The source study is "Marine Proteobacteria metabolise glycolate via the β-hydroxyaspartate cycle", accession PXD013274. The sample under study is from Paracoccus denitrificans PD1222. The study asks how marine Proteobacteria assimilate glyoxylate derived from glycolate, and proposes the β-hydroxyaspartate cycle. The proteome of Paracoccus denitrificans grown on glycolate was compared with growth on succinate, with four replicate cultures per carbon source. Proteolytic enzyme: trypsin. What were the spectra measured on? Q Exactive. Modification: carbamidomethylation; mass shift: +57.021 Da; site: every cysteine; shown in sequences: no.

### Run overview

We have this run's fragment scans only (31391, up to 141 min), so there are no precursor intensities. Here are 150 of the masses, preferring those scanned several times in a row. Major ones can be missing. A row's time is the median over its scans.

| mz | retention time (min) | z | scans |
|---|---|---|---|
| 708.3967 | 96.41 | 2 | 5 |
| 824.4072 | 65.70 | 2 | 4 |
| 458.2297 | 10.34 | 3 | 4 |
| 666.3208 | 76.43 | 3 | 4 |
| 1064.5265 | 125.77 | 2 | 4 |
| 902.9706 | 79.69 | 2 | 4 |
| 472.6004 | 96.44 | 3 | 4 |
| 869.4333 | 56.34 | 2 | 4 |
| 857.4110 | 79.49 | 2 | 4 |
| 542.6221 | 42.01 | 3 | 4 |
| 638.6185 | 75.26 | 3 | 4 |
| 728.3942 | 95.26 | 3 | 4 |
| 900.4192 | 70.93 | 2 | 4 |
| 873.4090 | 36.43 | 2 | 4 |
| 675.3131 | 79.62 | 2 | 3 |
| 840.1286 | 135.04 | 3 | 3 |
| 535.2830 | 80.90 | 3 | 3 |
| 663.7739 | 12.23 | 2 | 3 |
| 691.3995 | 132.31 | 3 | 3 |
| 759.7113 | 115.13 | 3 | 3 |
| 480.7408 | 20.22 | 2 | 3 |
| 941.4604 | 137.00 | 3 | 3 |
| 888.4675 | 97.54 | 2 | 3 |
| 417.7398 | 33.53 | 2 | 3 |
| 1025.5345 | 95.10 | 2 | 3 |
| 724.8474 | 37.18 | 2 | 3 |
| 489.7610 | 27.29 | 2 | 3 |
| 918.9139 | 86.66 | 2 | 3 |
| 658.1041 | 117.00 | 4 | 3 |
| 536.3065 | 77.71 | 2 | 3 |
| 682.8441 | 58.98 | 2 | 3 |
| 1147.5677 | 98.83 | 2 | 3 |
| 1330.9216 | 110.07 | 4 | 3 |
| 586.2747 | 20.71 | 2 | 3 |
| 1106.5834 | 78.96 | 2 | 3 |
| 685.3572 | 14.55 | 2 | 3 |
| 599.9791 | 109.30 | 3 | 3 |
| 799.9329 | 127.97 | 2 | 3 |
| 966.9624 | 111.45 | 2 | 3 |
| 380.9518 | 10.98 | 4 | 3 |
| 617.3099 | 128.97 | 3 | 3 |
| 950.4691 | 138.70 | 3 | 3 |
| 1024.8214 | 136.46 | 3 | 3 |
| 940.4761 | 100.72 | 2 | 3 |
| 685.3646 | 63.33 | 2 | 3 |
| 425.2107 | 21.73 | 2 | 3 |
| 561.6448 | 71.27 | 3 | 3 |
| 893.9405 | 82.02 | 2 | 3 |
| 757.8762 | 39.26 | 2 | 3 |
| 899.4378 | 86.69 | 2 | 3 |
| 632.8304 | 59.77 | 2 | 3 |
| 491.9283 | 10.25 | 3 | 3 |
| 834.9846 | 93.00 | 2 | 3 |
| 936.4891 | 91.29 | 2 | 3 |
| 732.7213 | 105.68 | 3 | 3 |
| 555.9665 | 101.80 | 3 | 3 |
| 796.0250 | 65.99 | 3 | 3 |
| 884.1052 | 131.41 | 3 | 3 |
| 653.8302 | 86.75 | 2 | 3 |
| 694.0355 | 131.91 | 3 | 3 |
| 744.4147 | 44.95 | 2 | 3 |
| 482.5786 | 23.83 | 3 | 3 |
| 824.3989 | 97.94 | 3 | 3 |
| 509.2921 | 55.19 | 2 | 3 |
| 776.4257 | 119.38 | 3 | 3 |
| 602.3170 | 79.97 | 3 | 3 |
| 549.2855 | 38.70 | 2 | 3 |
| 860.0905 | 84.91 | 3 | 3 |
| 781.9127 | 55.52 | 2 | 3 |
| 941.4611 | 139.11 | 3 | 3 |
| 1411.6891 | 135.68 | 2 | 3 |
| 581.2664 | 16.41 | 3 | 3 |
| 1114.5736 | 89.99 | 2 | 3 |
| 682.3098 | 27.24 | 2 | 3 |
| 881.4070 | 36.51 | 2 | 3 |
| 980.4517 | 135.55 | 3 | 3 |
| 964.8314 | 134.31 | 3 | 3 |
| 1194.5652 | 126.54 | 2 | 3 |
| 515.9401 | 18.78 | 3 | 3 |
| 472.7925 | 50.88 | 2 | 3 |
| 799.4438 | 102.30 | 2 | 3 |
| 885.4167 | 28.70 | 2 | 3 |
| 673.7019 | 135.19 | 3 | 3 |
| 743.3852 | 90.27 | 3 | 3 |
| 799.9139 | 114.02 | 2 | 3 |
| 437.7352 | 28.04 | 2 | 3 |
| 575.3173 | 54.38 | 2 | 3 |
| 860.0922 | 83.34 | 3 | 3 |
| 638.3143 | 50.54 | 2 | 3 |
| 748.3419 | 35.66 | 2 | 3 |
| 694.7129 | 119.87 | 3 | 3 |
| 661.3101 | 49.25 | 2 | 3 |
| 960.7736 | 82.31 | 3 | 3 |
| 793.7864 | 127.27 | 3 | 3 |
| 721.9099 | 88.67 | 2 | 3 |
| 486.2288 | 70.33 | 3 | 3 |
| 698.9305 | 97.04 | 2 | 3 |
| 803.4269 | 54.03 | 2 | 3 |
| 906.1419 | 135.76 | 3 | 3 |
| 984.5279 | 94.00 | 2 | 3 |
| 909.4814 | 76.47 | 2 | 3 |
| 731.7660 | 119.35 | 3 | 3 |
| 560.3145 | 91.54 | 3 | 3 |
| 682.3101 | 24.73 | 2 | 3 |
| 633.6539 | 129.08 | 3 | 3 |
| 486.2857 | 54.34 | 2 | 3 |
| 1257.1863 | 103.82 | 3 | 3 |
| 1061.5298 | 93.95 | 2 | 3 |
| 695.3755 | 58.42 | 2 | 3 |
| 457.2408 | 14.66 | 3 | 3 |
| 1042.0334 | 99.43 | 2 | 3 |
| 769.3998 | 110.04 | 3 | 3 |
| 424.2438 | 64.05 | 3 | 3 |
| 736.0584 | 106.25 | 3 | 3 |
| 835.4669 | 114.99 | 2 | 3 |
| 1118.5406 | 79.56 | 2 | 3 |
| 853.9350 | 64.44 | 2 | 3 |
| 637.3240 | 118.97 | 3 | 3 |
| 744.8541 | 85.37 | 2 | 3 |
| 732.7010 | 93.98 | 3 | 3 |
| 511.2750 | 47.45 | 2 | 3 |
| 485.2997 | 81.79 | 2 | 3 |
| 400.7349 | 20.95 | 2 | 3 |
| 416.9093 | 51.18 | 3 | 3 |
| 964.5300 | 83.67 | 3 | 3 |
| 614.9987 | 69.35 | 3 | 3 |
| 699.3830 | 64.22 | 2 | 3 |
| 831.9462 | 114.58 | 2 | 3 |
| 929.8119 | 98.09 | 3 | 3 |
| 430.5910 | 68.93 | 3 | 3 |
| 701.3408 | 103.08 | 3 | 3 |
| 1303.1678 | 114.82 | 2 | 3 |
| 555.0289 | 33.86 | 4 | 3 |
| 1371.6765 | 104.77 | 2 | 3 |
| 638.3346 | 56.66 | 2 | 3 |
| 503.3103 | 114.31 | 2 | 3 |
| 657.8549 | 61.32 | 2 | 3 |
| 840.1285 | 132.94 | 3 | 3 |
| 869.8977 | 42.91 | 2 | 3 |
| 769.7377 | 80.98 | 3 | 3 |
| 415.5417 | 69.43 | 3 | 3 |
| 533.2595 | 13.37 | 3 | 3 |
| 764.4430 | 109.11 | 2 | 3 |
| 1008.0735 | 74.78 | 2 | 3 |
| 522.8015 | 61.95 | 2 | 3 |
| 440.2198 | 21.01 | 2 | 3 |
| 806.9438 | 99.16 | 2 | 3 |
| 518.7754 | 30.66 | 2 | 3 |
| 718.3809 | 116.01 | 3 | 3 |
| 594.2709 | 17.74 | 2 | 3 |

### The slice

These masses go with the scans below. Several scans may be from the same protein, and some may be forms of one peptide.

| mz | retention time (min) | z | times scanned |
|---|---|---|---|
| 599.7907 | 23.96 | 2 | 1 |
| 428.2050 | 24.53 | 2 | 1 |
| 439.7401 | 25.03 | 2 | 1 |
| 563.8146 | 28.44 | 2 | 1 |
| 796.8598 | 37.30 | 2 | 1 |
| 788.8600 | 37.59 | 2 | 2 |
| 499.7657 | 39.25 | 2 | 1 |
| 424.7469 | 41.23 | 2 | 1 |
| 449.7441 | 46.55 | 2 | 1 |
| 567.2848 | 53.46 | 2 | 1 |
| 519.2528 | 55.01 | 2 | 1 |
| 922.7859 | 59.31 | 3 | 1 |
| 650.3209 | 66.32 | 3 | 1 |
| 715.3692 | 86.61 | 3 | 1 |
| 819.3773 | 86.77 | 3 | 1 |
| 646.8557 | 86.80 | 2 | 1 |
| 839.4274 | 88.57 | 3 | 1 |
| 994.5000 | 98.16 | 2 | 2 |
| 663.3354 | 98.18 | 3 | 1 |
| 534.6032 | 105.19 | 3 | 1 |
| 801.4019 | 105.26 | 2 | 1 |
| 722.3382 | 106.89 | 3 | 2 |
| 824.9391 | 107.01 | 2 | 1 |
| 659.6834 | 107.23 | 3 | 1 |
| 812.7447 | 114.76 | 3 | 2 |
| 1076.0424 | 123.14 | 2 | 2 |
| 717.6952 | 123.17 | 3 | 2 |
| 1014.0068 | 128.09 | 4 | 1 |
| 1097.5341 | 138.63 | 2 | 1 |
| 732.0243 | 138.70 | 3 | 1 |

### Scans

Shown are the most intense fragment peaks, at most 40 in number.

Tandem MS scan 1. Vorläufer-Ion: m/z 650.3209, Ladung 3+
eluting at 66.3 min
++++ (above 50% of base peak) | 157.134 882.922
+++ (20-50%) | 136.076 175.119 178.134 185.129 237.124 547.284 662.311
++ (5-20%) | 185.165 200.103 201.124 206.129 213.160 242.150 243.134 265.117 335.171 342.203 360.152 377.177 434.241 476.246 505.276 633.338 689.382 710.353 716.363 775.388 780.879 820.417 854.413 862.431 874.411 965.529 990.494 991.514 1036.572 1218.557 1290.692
Candidate peptides:
#1 ALGFERPMANSLDAVSDR	almost certain, 99%
Protein: Argininosuccinate lyase (argH, A1B3M0)
Peak annotations:
157.134 → a2
882.922 → y16++
662.311 → y6
185.129 → b2
175.119 → y1
547.284 → y5
476.246 → y4
377.177 → y3
775.388 → y7
780.879 → y14++
874.411 → y16-NH3++
854.413 → y15++
242.150 → b3
862.431 → y8
716.363 → y13++
201.124 → int SL
360.152 → y3-NH3

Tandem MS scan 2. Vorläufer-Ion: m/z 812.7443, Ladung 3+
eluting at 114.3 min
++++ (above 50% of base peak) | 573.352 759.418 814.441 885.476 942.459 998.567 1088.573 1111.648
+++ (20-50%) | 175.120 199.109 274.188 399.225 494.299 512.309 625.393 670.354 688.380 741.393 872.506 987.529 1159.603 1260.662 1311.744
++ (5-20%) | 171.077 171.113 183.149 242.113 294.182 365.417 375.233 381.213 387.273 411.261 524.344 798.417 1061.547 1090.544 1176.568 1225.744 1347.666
Candidate peptides:
#1 ERLEAAAGSGFSTATDLADWLVR	almost certain, 99%
Protein: Argininosuccinate lyase (argH, A1B3M0)
Peak annotations:
1088.573 → y9
942.459 → b10
759.418 → y6
573.352 → y4
175.120 → y1
1159.603 → y10
987.529 → y8
741.393 → b7
688.380 → y5
872.506 → y7
1260.662 → y11
670.354 → b6
274.188 → y2
387.273 → y3
1176.568 → b12
798.417 → b8
Apparently also in the isolation window: TPLSLILAPNIDLSR (2+), giving b2 199.109, b4 399.225, b5 512.309, b6 625.393, y7 814.441, y8 885.476, y9 998.567, y10 1111.648

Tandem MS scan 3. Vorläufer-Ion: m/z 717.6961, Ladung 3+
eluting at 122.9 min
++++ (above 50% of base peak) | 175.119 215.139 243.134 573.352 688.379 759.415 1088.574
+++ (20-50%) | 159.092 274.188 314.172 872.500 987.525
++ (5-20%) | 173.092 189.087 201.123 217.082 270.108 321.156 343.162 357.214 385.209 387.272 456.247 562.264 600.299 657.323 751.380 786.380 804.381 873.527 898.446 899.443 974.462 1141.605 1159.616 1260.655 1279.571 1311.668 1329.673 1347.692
Relative to scan 2, this peptide measures about 285.14 Da lighter. The peaks in common include scan 2's y4, y5, y6, y7, y8, y9, y10 and y11. Shifted by that mass: that scan's b6 to 385.209 (b4 here), b7 to 456.247 (b5 here), b10 to 657.323 (b8 here).
Candidate peptides:
#1 LEAAAGSGFSTATDLADWLVR	almost certain, 99%
Protein: Argininosuccinate lyase (argH, A1B3M0)
Peak annotations:
759.415 → y6
243.134 → b2
573.352 → y4
688.379 → y5
215.139 → a2
175.119 → y1
1088.574 → y9
987.525 → y8
872.500 → y7
314.172 → b3
274.188 → y2
159.092 → imm. W
385.209 → b4
387.272 → y3
1159.616 → y10
1279.571 → b14
657.323 → b8
974.462 → b11-H2O
217.082 → int TD
1347.692 → y12
1329.673 → y12-H2O
456.247 → b5
343.162 → int EAAA
173.092 → int TA
1141.605 → y10-H2O
189.087 → int ST
1260.655 → y11
786.380 → b9-H2O
600.299 → b7
357.214 → a4

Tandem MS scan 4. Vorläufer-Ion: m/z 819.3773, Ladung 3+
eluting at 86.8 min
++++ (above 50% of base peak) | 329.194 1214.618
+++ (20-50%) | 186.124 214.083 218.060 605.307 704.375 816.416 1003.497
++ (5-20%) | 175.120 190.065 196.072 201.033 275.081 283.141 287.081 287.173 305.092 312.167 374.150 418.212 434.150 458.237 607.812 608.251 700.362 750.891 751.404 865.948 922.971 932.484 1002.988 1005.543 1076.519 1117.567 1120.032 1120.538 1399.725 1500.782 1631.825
Candidate peptides:
#1 GCSFCNVMTGKPNALDVFEPGR	almost certain, 99%
Protein: Lipoyl synthase (lipA, A1B1T3)
Peak annotations:
1214.618 → y11
329.194 → y3
816.416 → y15++
186.124 → int GK
704.375 → y6
1003.497 → y18++ 13C
605.307 → y5
218.060 → b2
1120.538 → y20++ 13C
1002.988 → y18++
305.092 → b3
287.081 → b3-H2O
374.150 → int CNV
932.484 → y8
287.173 → int TGK
275.081 → int CN
607.812 → y11++
750.891 → y14++
458.237 → y4
922.971 → y17++
1500.782 → y14
1399.725 → y13
1120.032 → y20++
865.948 → y16++
283.141 → int PNA
190.065 → a2
175.120 → y1
312.167 → y3-NH3
434.150 → b4-H2O
1076.519 → y19++
1631.825 → y15
418.212 → int MTGK
1117.567 → y10

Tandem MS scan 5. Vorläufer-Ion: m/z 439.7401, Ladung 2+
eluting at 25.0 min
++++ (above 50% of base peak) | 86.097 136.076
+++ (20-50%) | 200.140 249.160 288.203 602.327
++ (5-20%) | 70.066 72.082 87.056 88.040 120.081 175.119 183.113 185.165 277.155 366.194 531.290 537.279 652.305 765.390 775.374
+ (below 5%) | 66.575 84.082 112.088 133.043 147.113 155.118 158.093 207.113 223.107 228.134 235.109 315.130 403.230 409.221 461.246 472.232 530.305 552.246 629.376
Candidate peptides:
#1 LYAQDIR	almost certain, 99%
Protein: Argininosuccinate lyase (argH, A1B3M0)
Peak annotations:
86.097 → imm. L/I
136.076 → imm. Y
288.203 → y2
249.160 → a2
602.327 → y5
175.119 → y1
88.040 → imm. D
765.390 → y6
277.155 → b2
531.290 → y4
207.113 → int YA-CO
158.093 → y1-NH3
403.230 → y3
315.130 → int AQD
235.109 → int YA
112.088 → imm. R-NH3

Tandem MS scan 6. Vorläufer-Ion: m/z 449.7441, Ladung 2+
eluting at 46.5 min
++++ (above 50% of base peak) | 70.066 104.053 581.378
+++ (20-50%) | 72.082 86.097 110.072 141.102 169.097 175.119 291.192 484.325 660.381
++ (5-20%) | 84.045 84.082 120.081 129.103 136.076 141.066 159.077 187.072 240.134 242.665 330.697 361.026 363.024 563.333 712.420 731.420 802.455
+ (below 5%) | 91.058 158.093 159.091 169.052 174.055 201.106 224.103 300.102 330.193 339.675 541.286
Candidate peptides:
#1 ADMPPVLR	almost certain, 98%
Protein: Lipoyl synthase (lipA, A1B1T3)
Peak annotations:
70.066 → imm. P
104.053 → imm. M
581.378 → y5
86.097 → imm. L/I
291.192 → y5++
484.325 → y4
72.082 → imm. V
175.119 → y1
187.072 → b2
159.077 → a2
242.665 → y4++
712.420 → y6
300.102 → b3-H2O
158.093 → y1-NH3

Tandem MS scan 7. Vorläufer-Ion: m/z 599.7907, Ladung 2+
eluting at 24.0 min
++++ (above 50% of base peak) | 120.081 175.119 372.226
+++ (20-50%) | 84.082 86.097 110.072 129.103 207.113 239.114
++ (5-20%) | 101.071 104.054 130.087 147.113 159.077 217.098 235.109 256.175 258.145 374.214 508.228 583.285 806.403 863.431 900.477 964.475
Candidate peptides:
#1 FSTGSSIM[Oxidation]PQK	almost certain, 99%
Protein: Argininosuccinate lyase (argH, A1B3M0)
Peak annotations:
120.081 → imm. F
372.226 → y3
207.113 → a2
86.097 → imm. L/I
84.082 → imm. K-NH3
129.103 → y1-H2O
863.431 → y8
217.098 → b2-H2O
964.475 → y9
900.477 → y9-CH4SO
147.113 → y1
235.109 → b2
806.403 → y7
258.145 → y2-NH3
130.087 → y1-NH3
101.071 → imm. Q
104.054 → imm. M
159.077 → int TG

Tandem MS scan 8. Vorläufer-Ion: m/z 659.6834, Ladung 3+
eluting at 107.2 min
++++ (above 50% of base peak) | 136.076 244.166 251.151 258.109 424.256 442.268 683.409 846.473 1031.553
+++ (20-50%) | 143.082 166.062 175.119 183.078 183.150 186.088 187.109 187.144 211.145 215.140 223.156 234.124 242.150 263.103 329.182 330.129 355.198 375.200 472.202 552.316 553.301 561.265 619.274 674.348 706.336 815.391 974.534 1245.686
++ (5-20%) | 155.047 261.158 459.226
Candidate peptides:
#1 AADVDFITIGQYLQPTPK	almost certain, 99%
Protein: Lipoyl synthase (lipA, A1B1T3)
Peak annotations:
244.166 → y2
258.109 → b3
442.268 → y4
1031.553 → y9
136.076 → imm. Y
683.409 → y6
846.473 → y7
424.256 → y4-H2O
143.082 → b2
553.301 → y5-NH3
186.088 → int GQ
187.144 → int IT-CO
330.129 → int DVD
619.274 → b6
215.140 → int IT
263.103 → int DF
552.316 → y5-H2O
974.534 → y8
815.391 → b8-H2O
1245.686 → y11
242.150 → int LQ
472.202 → b5
261.158 → int FI

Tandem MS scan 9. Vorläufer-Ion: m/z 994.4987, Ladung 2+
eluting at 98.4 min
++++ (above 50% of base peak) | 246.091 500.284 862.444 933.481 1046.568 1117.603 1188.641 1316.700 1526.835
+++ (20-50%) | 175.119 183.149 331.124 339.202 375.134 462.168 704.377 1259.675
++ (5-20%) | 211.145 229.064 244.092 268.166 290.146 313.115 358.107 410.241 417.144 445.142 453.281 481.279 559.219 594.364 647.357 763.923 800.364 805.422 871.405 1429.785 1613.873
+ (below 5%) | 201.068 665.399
Candidate peptides:
#1 MNESPLGAAALAGTGFPIDR	almost certain, 99%
Protein: Argininosuccinate lyase (argH, A1B3M0)
Peak annotations:
1526.835 → y16
933.481 → y9
862.444 → y8
1188.641 → y12
1316.700 → y14
1117.603 → y11
500.284 → y4
246.091 → b2
1046.568 → y10
175.119 → y1
1259.675 → y13
375.134 → b3
704.377 → y6
462.168 → b4
339.202 → int PLGA
183.149 → int PL-CO
331.124 → int NES
1429.785 → y15
1613.873 → y17
410.241 → int PLGAA
763.923 → y16++
805.422 → y7
445.142 → b4-NH3
244.092 → int NE
481.279 → int PLGAAA
211.145 → int PL
800.364 → b8
313.115 → int NES-H2O
290.146 → y2
268.166 → int PLG
871.405 → b9
647.357 → y5
358.107 → b3-NH3
559.219 → b5
229.064 → b2-NH3

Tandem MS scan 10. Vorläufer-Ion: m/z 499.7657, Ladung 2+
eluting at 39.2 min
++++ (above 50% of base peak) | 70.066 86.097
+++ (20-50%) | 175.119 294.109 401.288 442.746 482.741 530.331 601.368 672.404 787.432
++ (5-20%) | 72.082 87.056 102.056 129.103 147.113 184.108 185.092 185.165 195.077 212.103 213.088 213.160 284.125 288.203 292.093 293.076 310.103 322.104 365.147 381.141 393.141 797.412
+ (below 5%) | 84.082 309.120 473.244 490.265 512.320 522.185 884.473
Candidate peptides:
#1 NPDAAELIR	almost certain, 99%
Protein: Argininosuccinate lyase (argH, A1B3M0)
Peak annotations:
70.066 → imm. P
86.097 → imm. L/I
672.404 → y6
530.331 → y4
787.432 → y7
175.119 → y1
601.368 → y5
442.746 → y8++
401.288 → y3
212.103 → b2
195.077 → b2-NH3
213.088 → int PD
288.203 → y2
184.108 → a2
185.092 → int PD-CO
310.103 → b3-NH3
284.125 → int PDA
87.056 → a1
102.056 → imm. E
381.141 → b4-NH3
309.120 → b3-H2O
512.320 → y4-H2O

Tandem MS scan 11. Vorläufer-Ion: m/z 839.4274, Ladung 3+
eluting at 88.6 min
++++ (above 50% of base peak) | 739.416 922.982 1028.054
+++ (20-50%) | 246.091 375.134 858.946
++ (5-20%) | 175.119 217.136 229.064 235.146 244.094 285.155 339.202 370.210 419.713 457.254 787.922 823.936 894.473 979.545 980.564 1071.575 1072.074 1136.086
Compared with scan 9, the neutral mass is about 528.28 Da heavier. The peaks in common include scan 9's b2, b3 and y1. Shifted by that mass, divided by the ion's charge: that scan's y16++ to 1028.054 (y21++ here).
Candidate peptides:
#1 MNESPLGAAALAGTGFPIDREATAR	highly likely, 90%
Protein: Argininosuccinate lyase (argH, A1B3M0)
Peak annotations:
1028.054 → y21++
922.982 → y19++
246.091 → b2
375.134 → b3
858.946 → y17++
1072.074 → y22++ 13C
457.254 → y8-H2O++
1136.086 → y23++
175.119 → y1
787.922 → y15++
339.202 → int PLGA
894.473 → y18++
979.545 → y20++
1071.575 → y22++
229.064 → b2-NH3
244.094 → int NE

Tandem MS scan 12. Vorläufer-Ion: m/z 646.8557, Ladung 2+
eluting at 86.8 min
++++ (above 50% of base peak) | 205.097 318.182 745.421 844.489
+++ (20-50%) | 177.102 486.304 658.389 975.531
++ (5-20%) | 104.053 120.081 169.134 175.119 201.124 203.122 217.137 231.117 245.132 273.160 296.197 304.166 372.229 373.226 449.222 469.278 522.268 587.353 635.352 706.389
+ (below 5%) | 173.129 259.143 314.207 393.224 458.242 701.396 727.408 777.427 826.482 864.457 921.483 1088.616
Candidate peptides:
#1 GFLMVSATPLTR	almost certain, 99%
Protein: Lipoyl synthase (lipA, A1B1T3)
Peak annotations:
745.421 → y7
318.182 → b3
844.489 → y8
205.097 → b2
975.531 → y9
177.102 → a2
658.389 → y6
486.304 → y4
587.353 → y5
120.081 → imm. F
175.119 → y1
245.132 → int LM
217.137 → int LM-CO
203.122 → int MV-CO
449.222 → b4
469.278 → y4-NH3
372.229 → y3-NH3
231.117 → int MV
104.053 → imm. M
727.408 → y7-H2O
259.143 → y2-NH3
1088.616 → y10
826.482 → y8-H2O

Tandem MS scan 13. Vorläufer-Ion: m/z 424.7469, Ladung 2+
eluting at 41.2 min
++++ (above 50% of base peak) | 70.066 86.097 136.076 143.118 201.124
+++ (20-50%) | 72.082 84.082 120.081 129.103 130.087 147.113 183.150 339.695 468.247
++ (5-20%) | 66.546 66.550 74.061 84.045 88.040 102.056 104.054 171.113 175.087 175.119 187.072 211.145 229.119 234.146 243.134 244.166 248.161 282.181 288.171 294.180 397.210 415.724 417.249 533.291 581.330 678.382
Candidate peptides:
#1 GLPLAYSK	almost certain, 99%
Protein: Argininosuccinate lyase (argH, A1B3M0)
Peak annotations:
86.097 → imm. L/I
136.076 → imm. Y
143.118 → a2
70.066 → imm. P
129.103 → y1-H2O
339.695 → y6++
147.113 → y1
84.082 → imm. K-NH3
183.150 → int LP-CO
468.247 → y4
130.087 → y1-NH3
678.382 → y6
171.113 → b2
234.146 → y2
581.330 → y5
211.145 → int LP
282.181 → int PLA
397.210 → y3

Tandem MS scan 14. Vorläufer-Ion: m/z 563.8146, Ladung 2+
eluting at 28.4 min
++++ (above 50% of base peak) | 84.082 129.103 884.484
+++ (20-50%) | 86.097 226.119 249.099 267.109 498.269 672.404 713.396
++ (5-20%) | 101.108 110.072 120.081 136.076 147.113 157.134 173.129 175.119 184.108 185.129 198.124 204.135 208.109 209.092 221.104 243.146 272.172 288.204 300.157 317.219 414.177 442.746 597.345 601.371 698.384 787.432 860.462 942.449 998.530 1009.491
Relative to scan 10, the neutral mass is about 128.10 Da heavier. Shared peaks include that scan's y1, y2, y5, y6, y7 and y8++.
Candidate peptides:
#1 KNPDAAELIR	almost certain, 99%
Protein: Argininosuccinate lyase (argH, A1B3M0)
Peak annotations:
884.484 → y8
84.082 → imm. K-NH3
86.097 → imm. L/I
226.119 → b2-NH3
672.404 → y6
175.119 → y1
243.146 → b2
998.530 → y9
442.746 → y8++
787.432 → y7
101.108 → a1
288.204 → y2
601.371 → y5
Apparently also in the isolation window: LADETVPEPR (2+), giving b2 185.129, y2 272.172, b3 300.157, y4 498.269, y6 698.384, y8 942.449

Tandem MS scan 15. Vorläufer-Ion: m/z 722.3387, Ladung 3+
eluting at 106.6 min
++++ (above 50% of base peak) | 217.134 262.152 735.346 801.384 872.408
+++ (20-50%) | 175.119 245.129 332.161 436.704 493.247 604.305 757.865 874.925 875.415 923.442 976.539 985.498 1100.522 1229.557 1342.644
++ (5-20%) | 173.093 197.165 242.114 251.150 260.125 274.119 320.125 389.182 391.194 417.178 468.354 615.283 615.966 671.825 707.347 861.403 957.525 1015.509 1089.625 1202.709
Candidate peptides:
#1 GDFPFSTALEDIHMNVESR	almost certain, 99%
Protein: Argininosuccinate lyase (argH, A1B3M0)
Peak annotations:
217.134 → int FP-CO
735.346 → y6
872.408 → y7
262.152 → y2
801.384 → y14++
245.129 → int FP
1229.557 → y10
604.305 → y5
175.119 → y1
1100.522 → y9
874.925 → y15++
757.865 → y13++
493.247 → y8++
985.498 → y8
436.704 → y7++
332.161 → int PFS
1342.644 → y11
923.442 → y16++
707.347 → y12++
671.825 → y11++
417.178 → b4
615.283 → y10++
391.194 → y3
389.182 → a4
320.125 → b3
615.966 → y16+++
242.114 → int STA-H2O
251.150 → int IH
173.093 → int TA
260.125 → int STA
Apparently also in the isolation window: KLILPYLDLDLK (2+), giving b4 468.354, y8 976.539, y9 1089.625, y10 1202.709

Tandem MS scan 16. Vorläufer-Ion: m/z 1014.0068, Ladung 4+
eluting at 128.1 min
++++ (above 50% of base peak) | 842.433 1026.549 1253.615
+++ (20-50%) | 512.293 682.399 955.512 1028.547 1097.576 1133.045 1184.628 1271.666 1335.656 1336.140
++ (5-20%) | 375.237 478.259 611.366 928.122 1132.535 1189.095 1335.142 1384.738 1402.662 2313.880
Candidate peptides:
#1 ALGFERPMANSLDAVSDRDFALEYLSSAAICAVHLSR	highly likely, 90%
Protein: Argininosuccinate lyase (argH, A1B3M0)
Peak annotations:
842.433 → y7
1253.615 → b23++
1026.549 → y9
1271.666 → y12
955.512 → y8
512.293 → y4
682.399 → y6
1097.576 → y10
1133.045 → b21++ 13C
1184.628 → y11
1189.095 → b22++
1335.142 → b24++
1132.535 → b21++
375.237 → y3
611.366 → y5
1384.738 → y13
478.259 → y8++
1402.662 → b13
928.122 → b25+++

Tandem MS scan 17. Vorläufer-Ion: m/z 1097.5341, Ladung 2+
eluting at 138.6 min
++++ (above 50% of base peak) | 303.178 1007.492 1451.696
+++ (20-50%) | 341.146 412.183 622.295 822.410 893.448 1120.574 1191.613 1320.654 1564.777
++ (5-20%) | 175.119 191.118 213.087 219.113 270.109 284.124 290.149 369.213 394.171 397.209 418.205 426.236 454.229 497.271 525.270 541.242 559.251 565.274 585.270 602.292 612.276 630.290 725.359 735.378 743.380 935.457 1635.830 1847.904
Candidate peptides:
#1 FAAGPDAIMEAINASIGFDQR	almost certain, 99%
Protein: Argininosuccinate lyase (argH, A1B3M0)
Peak annotations:
1451.696 → y13
303.178 → y2
1007.492 → y9
1191.613 → y11
1320.654 → y12
622.295 → y5
1120.574 → y10
822.410 → y7
1564.777 → y14
341.146 → int AGPD
893.448 → y8
630.290 → b7
735.378 → y6
219.113 → b2
284.124 → int PDA
541.242 → b6-H2O
743.380 → b8
213.087 → int PD
270.109 → int GPD
175.119 → y1
1635.830 → y15
418.205 → y3
612.276 → b7-H2O
602.292 → a7
1847.904 → y17
559.251 → b6
725.359 → b8-H2O
565.274 → y4
290.149 → b3
191.118 → a2
397.209 → int PDAI

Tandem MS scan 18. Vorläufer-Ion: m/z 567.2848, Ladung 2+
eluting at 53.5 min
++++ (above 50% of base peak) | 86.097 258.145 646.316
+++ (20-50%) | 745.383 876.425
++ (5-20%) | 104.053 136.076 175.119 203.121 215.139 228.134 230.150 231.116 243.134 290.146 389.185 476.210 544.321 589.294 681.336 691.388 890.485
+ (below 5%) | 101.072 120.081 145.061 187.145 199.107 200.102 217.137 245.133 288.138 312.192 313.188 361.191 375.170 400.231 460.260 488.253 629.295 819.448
Candidate peptides:
#1 SGIMVGLGEDR	almost certain, 99%
Protein: Lipoyl synthase (lipA, A1B1T3)
Peak annotations:
86.097 → imm. L/I
646.316 → y6
258.145 → b3
745.383 → y7
876.425 → y8
175.119 → y1
476.210 → y4
104.053 → imm. M
389.185 → b4
203.121 → int MV-CO
290.146 → y2
589.294 → y5
230.150 → a3
228.134 → int GLG
231.116 → int MV
245.133 → int IM
217.137 → int IM-CO
361.191 → a4
145.061 → b2
488.253 → b5
629.295 → y6-NH3
460.260 → a5
288.138 → int MVG

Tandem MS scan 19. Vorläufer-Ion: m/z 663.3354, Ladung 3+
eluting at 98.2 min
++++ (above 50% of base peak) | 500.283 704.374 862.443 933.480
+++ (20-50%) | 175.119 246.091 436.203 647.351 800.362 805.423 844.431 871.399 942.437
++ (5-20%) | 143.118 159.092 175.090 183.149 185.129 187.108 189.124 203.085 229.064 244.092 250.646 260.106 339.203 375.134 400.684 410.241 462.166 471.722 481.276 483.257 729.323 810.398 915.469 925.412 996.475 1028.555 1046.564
The same neutral mass as scan 9, in a different charge state and at about the same time. Shared peaks include that scan's y1, y4, y5, y6, y7, y8, y9 and y10.
Candidate peptides:
#1 MNESPLGAAALAGTGFPIDR	almost certain, 99%
Protein: Argininosuccinate lyase (argH, A1B3M0)
Peak annotations:
862.443 → y8
500.283 → y4
933.480 → y9
704.374 → y6
175.119 → y1
942.437 → b10
246.091 → b2
800.362 → b8
871.399 → b9
805.423 → y7
647.351 → y5
844.431 → y8-H2O
915.469 → y9-H2O
925.412 → b10-NH3
1046.564 → y10
483.257 → y4-NH3
729.323 → b7
481.276 → int PLGAAA
339.203 → int PLGA
410.241 → int PLGAA
185.129 → int AL
375.134 → b3
244.092 → int NE
250.646 → y4++
462.166 → b4
229.064 → b2-NH3
1028.555 → y10-H2O

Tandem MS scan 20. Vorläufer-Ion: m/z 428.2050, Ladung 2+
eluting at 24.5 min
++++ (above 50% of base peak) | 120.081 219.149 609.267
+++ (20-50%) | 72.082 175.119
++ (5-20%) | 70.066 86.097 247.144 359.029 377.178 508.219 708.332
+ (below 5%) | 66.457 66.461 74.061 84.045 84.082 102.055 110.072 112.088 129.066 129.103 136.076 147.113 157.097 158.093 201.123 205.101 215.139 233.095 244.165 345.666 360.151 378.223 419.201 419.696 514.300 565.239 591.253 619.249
Candidate peptides:
#1 FVTMSDR	almost certain, 99%
Protein: Argininosuccinate lyase (argH, A1B3M0)
Peak annotations:
120.081 → imm. F
219.149 → a2
609.267 → y5
72.082 → imm. V
175.119 → y1
247.144 → b2
508.219 → y4
377.178 → y3
708.332 → y6
360.151 → y3-NH3
205.101 → int TM-CO
74.061 → imm. T
345.666 → y6-H2O++
419.201 → p-H2O++
233.095 → int TM
158.093 → y1-NH3
201.123 → int VT
591.253 → y5-H2O
419.696 → p-NH3++
112.088 → imm. R-NH3

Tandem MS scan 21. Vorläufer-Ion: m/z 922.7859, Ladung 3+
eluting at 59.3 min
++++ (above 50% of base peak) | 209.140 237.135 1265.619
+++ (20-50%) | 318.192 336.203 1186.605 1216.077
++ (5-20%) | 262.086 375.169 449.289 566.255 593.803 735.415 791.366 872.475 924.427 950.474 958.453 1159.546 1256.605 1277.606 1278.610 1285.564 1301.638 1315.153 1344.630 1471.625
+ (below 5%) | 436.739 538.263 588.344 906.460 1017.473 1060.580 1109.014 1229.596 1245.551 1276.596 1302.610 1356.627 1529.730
Candidate peptides:
#1 HVVITSVDRDDLDDGGAEHFAQTIR	almost certain, 99%
Protein: Lipoyl synthase (lipA, A1B1T3)
Peak annotations:
237.135 → b2
209.140 → a2
1265.619 → y23++
336.203 → b3
318.192 → b3-H2O
1216.077 → y22++
1186.605 → y11
1315.153 → y24++
1159.546 → y21++
735.415 → y6
593.803 → y11++
1301.638 → y12
449.289 → b4
872.475 → y7
958.453 → y17++
1256.605 → y23-H2O++
1109.014 → y20++
588.344 → y5
436.739 → y7++
1529.730 → y14

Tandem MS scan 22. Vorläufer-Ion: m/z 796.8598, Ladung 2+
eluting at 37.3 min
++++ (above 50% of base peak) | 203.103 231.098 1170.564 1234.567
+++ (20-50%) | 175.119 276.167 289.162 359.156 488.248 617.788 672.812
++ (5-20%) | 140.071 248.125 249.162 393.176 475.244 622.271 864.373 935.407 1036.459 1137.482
Candidate peptides:
#1 TEQPTTANQM[Oxidation]WGGR	almost certain, 99%
Protein: Argininosuccinate lyase (argH, A1B3M0)
Peak annotations:
1234.567 → y11
1170.564 → y11-CH4SO
203.103 → a2
231.098 → b2
617.788 → y11++
289.162 → y3
175.119 → y1
672.812 → y12-H2O++
359.156 → b3
864.373 → y7
622.271 → y5
1036.459 → y9
935.407 → y8
475.244 → y4

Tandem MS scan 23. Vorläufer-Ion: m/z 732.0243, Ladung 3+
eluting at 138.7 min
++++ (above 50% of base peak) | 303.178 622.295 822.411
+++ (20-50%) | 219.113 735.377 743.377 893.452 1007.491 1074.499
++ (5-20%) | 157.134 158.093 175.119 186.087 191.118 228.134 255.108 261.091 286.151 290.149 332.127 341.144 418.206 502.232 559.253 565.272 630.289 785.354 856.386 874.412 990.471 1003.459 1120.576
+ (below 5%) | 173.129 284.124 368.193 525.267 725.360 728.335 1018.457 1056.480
Same neutral mass as scan 17, in a different charge state and at about the same time. The peaks in common include that scan's y3, y4, y5, y6, y7, y8, y9 and y10.
Candidate peptides:
#1 FAAGPDAIMEAINASIGFDQR	almost certain, 99%
Protein: Argininosuccinate lyase (argH, A1B3M0)
Peak annotations:
622.295 → y5
303.178 → y2
822.411 → y7
1007.491 → y9
219.113 → b2
735.377 → y6
1074.499 → b11
743.377 → b8
893.452 → y8
191.118 → a2
1003.459 → b10
630.289 → b7
565.272 → y4
175.119 → y1
261.091 → int ME
228.134 → int IN
186.087 → int NA
290.149 → b3
418.206 → y3
286.151 → y2-NH3
874.412 → b9
158.093 → y1-NH3
990.471 → y9-NH3
1120.576 → y10
332.127 → int MEA
559.253 → b6
341.144 → int AGPD
284.124 → int PDA
1056.480 → b11-H2O
368.193 → y6++
725.360 → b8-H2O

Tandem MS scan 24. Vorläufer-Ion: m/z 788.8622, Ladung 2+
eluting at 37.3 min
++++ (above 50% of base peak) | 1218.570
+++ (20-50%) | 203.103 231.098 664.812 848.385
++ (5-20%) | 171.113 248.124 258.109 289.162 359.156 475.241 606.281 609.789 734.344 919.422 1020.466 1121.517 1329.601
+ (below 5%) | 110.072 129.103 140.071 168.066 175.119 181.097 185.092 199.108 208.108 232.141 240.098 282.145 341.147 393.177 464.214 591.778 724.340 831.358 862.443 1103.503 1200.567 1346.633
Against scan 22, the neutral mass is about 16.00 Da lighter. Shared peaks include scan 22's b2, b3, y1, y3 and y4. Moved by the same mass: scan 22's y5 to 606.281, y7 to 848.385, y8 to 919.422, y9 to 1020.466, y11 to 1218.570.
Candidate peptides:
#1 TEQPTTANQMWGGR	almost certain, 99%
Protein: Argininosuccinate lyase (argH, A1B3M0)
Peak annotations:
1218.570 → y11
231.098 → b2
203.103 → a2
664.812 → y12-H2O++
848.385 → y7
289.162 → y3
919.422 → y8
1020.466 → y9
359.156 → b3
475.241 → y4
609.789 → y11++
1121.517 → y10
606.281 → y5
734.344 → y6
171.113 → int PT-CO
258.109 → int EQ
1329.601 → y12-NH3
199.108 → int PT
1200.567 → y11-H2O
240.098 → int EQ-H2O
1346.633 → y12
341.147 → b3-H2O
181.097 → int PT-H2O
232.141 → y2
175.119 → y1
831.358 → y7-NH3
1103.503 → y10-H2O

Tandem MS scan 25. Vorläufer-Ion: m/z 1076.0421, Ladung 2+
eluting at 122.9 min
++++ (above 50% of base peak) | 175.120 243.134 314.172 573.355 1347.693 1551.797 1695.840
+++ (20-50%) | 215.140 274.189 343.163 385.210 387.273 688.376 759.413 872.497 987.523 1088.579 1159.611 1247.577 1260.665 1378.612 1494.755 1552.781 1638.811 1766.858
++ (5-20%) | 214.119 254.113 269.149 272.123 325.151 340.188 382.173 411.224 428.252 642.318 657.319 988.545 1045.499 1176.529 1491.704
The same neutral mass as scan 3, at another charge and at about the same time. The peaks in common include scan 3's y5, y6, y7, y8, y9, y10, y11 and y12.
Candidate peptides:
#1 LEAAAGSGFSTATDLADWLVR	almost certain, 99%
Protein: Argininosuccinate lyase (argH, A1B3M0)
Peak annotations:
1347.693 → y12
1695.840 → y16
314.172 → b3
243.134 → b2
573.355 → y4
1551.797 → y14
175.120 → y1
1088.579 → y9
1159.611 → y10
1638.811 → y15
1260.665 → y11
1766.858 → y17
385.210 → b4
759.413 → y6
987.523 → y8
872.497 → y7
1494.755 → y13
387.273 → y3
215.140 → a2
343.163 → int EAAA
274.189 → y2
688.376 → y5
214.119 → int AAA
272.123 → int EAA
254.113 → int EAA-H2O
1045.499 → b12-H2O
657.319 → b8

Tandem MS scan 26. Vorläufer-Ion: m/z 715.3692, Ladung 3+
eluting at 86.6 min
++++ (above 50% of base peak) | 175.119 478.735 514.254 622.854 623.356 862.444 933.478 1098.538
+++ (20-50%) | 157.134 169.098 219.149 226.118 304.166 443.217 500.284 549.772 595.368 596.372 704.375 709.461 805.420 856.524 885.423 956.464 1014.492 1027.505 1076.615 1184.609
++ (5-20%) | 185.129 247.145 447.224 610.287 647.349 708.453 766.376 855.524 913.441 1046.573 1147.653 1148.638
Against scan 19, the neutral mass is about 156.10 Da heavier. Shared peaks include scan 19's y1, y4, y5, y6, y7, y8, y9 and y10. Shifted by that mass: scan 19's b7 to 885.423 (b8 here), b8 to 956.464 (b9 here), b9 to 1027.505 (b10 here), b10 to 1098.538 (b11 here).
Candidate peptides:
#1 RMNESPLGAAALAGTGFPIDR	almost certain, 99%
Protein: Argininosuccinate lyase (argH, A1B3M0)
Peak annotations:
862.444 → y8
514.254 → b10++
478.735 → b9++
175.119 → y1
1098.538 → b11
933.478 → y9
704.375 → y6
500.284 → y4
443.217 → b8++
885.423 → b8
549.772 → b11++
805.420 → y7
956.464 → b9
1027.505 → b10
157.134 → int AL-CO
647.349 → y5
185.129 → int AL
1046.573 → y10

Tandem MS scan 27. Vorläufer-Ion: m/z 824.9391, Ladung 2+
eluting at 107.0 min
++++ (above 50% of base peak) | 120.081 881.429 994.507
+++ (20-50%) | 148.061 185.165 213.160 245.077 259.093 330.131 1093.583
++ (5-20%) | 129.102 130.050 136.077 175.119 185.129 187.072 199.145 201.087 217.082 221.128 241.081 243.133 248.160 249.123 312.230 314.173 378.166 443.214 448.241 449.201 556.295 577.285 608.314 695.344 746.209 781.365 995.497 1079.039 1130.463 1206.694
Candidate peptides:
#1 LAEELVIWSSAQFR	almost certain, 99%
Protein: Argininosuccinate lyase (argH, A1B3M0)
Peak annotations:
994.507 → y8
881.429 → y7
120.081 → imm. F
1093.583 → y9
213.160 → int LV
259.093 → int EE
185.165 → int LV-CO
330.131 → int AEE
201.087 → int AE
175.119 → y1
185.129 → b2
695.344 → y6
314.173 → b3
443.214 → b4
241.081 → int EE-H2O
608.314 → y5
556.295 → b5
243.133 → int EL

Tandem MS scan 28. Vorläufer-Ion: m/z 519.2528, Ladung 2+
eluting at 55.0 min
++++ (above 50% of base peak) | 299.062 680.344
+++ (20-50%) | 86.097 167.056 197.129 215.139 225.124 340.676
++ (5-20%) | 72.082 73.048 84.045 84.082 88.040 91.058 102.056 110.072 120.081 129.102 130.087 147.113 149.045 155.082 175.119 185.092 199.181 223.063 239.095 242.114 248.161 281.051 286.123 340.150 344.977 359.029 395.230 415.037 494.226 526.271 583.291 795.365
Candidate peptides:
#1 ELDPGMFTK	almost certain, 99%
Protein: Lipoyl synthase (lipA, A1B1T3)
Peak annotations:
680.344 → y6
215.139 → a2
86.097 → imm. L/I
340.676 → y6++
225.124 → b2-H2O
583.291 → y5
88.040 → imm. D
395.230 → y3
248.161 → y2
147.113 → y1
286.123 → int PGM
129.102 → y1-H2O
102.056 → a1
795.365 → y7
84.082 → imm. K-NH3
340.150 → b3-H2O
155.082 → int PG
84.045 → imm. E-H2O
120.081 → imm. F
494.226 → b5-H2O
130.087 → y1-NH3
526.271 → y4

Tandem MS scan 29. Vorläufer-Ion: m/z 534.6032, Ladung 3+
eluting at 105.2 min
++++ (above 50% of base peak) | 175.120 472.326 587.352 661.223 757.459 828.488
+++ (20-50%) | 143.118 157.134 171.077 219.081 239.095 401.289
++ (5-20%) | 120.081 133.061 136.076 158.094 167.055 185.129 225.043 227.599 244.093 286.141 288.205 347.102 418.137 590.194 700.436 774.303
Candidate peptides:
#1 DQCDAAIAGLDALIR	almost certain, 99%
Protein: Argininosuccinate lyase (argH, A1B3M0)
Peak annotations:
587.352 → y5
757.459 → y7
472.326 → y4
661.223 → b6
828.488 → y8
175.120 → y1
401.289 → y3
157.134 → int AI-CO
244.093 → b2
774.303 → b7
288.205 → y2
418.137 → int CDAA
700.436 → y6
185.129 → int AI
347.102 → int CDA
590.194 → b5
286.141 → int GLD
158.094 → y1-NH3

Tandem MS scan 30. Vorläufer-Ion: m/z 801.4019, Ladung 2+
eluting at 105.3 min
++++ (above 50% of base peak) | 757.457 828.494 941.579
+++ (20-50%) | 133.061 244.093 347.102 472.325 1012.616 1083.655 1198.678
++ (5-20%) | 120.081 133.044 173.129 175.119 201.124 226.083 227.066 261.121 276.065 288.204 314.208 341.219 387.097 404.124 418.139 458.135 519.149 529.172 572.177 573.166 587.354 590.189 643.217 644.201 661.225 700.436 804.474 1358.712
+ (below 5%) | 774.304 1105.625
Same neutral mass as scan 29, in a different charge state and at about the same time. The peaks in common include that scan's b7, y1, y2, y4, y5, y6, y7 and y8.
Candidate peptides:
#1 DQCDAAIAGLDALIR	almost certain, 99%
Protein: Argininosuccinate lyase (argH, A1B3M0)
Peak annotations:
828.494 → y8
941.579 → y9
757.457 → y7
1012.616 → y10
244.093 → b2
472.325 → y4
347.102 → int CDA
1198.678 → y12
1083.655 → y11
1358.712 → y13
175.119 → y1
661.225 → b6
404.124 → b3
418.139 → int CDAA
133.044 → imm. C(cam)
590.189 → b5
587.354 → y5
276.065 → int CD
519.149 → b4
227.066 → b2-NH3
387.097 → b3-NH3
288.204 → y2
643.217 → b6-H2O
226.083 → b2-H2O
573.166 → b5-NH3
644.201 → b6-NH3
700.436 → y6
572.177 → b5-H2O
774.304 → b7

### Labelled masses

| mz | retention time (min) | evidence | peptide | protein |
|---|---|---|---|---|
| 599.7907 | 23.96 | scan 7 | FSTGSSIM[Oxidation]PQK | argH |
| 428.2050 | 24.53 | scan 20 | FVTMSDR | argH |
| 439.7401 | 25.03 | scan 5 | LYAQDIR | argH |
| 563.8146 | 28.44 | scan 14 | KNPDAAELIR | argH |
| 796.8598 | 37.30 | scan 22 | TEQPTTANQM[Oxidation]WGGR | argH |
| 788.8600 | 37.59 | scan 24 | TEQPTTANQMWGGR | argH |
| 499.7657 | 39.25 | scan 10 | NPDAAELIR | argH |
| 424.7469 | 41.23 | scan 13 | GLPLAYSK | argH |
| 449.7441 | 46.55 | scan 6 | ADMPPVLR | lipA |
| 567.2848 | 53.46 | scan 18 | SGIMVGLGEDR | lipA |
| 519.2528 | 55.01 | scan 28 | ELDPGMFTK | lipA |
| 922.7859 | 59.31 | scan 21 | HVVITSVDRDDLDDGGAEHFAQTIR | lipA |
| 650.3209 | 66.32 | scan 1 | ALGFERPMANSLDAVSDR | argH |
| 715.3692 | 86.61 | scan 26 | RMNESPLGAAALAGTGFPIDR | argH |
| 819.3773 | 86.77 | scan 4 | GCSFCNVMTGKPNALDVFEPGR | lipA |
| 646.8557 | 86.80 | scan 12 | GFLMVSATPLTR | lipA |
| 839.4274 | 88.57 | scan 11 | MNESPLGAAALAGTGFPIDREATAR | argH |
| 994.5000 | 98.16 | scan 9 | MNESPLGAAALAGTGFPIDR | argH |
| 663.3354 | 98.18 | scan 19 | MNESPLGAAALAGTGFPIDR | argH |
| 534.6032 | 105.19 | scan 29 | DQCDAAIAGLDALIR | argH |
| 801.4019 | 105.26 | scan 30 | DQCDAAIAGLDALIR | argH |
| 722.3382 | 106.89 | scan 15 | GDFPFSTALEDIHMNVESR | argH |
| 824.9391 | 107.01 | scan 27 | LAEELVIWSSAQFR | argH |
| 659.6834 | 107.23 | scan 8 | AADVDFITIGQYLQPTPK | lipA |
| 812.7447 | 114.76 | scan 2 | ERLEAAAGSGFSTATDLADWLVR | argH |
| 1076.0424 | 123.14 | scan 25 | LEAAAGSGFSTATDLADWLVR | argH |
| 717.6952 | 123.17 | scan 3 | LEAAAGSGFSTATDLADWLVR | argH |
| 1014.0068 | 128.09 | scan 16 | ALGFERPMANSLDAVSDRDFALEYLSSAAICAVHLSR | argH |
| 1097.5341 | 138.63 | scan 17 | FAAGPDAIMEAINASIGFDQR | argH |
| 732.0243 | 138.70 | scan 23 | FAAGPDAIMEAINASIGFDQR | argH |

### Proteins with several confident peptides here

- Scans 1, 2, 3, 5, 7, 9, 10, 11, 13, 14, 15, 16, 17, 19, 20, 22, 23, 24, 25, 26, 27, 29 and 30: 18 peptides of Argininosuccinate lyase (argH, A1B3M0). These scans cover residues 2-43, 80-98, 130-144, 196-300, 319-326 and 361-383 of its 469 residues.
- Scans 4, 6, 8, 12, 18, 21 and 28: 7 peptides of Lipoyl synthase (lipA, A1B1T3). These scans cover residues 2-9, 83-104, 116-140, 209-228, 240-257 and 281-292 of its 315 residues.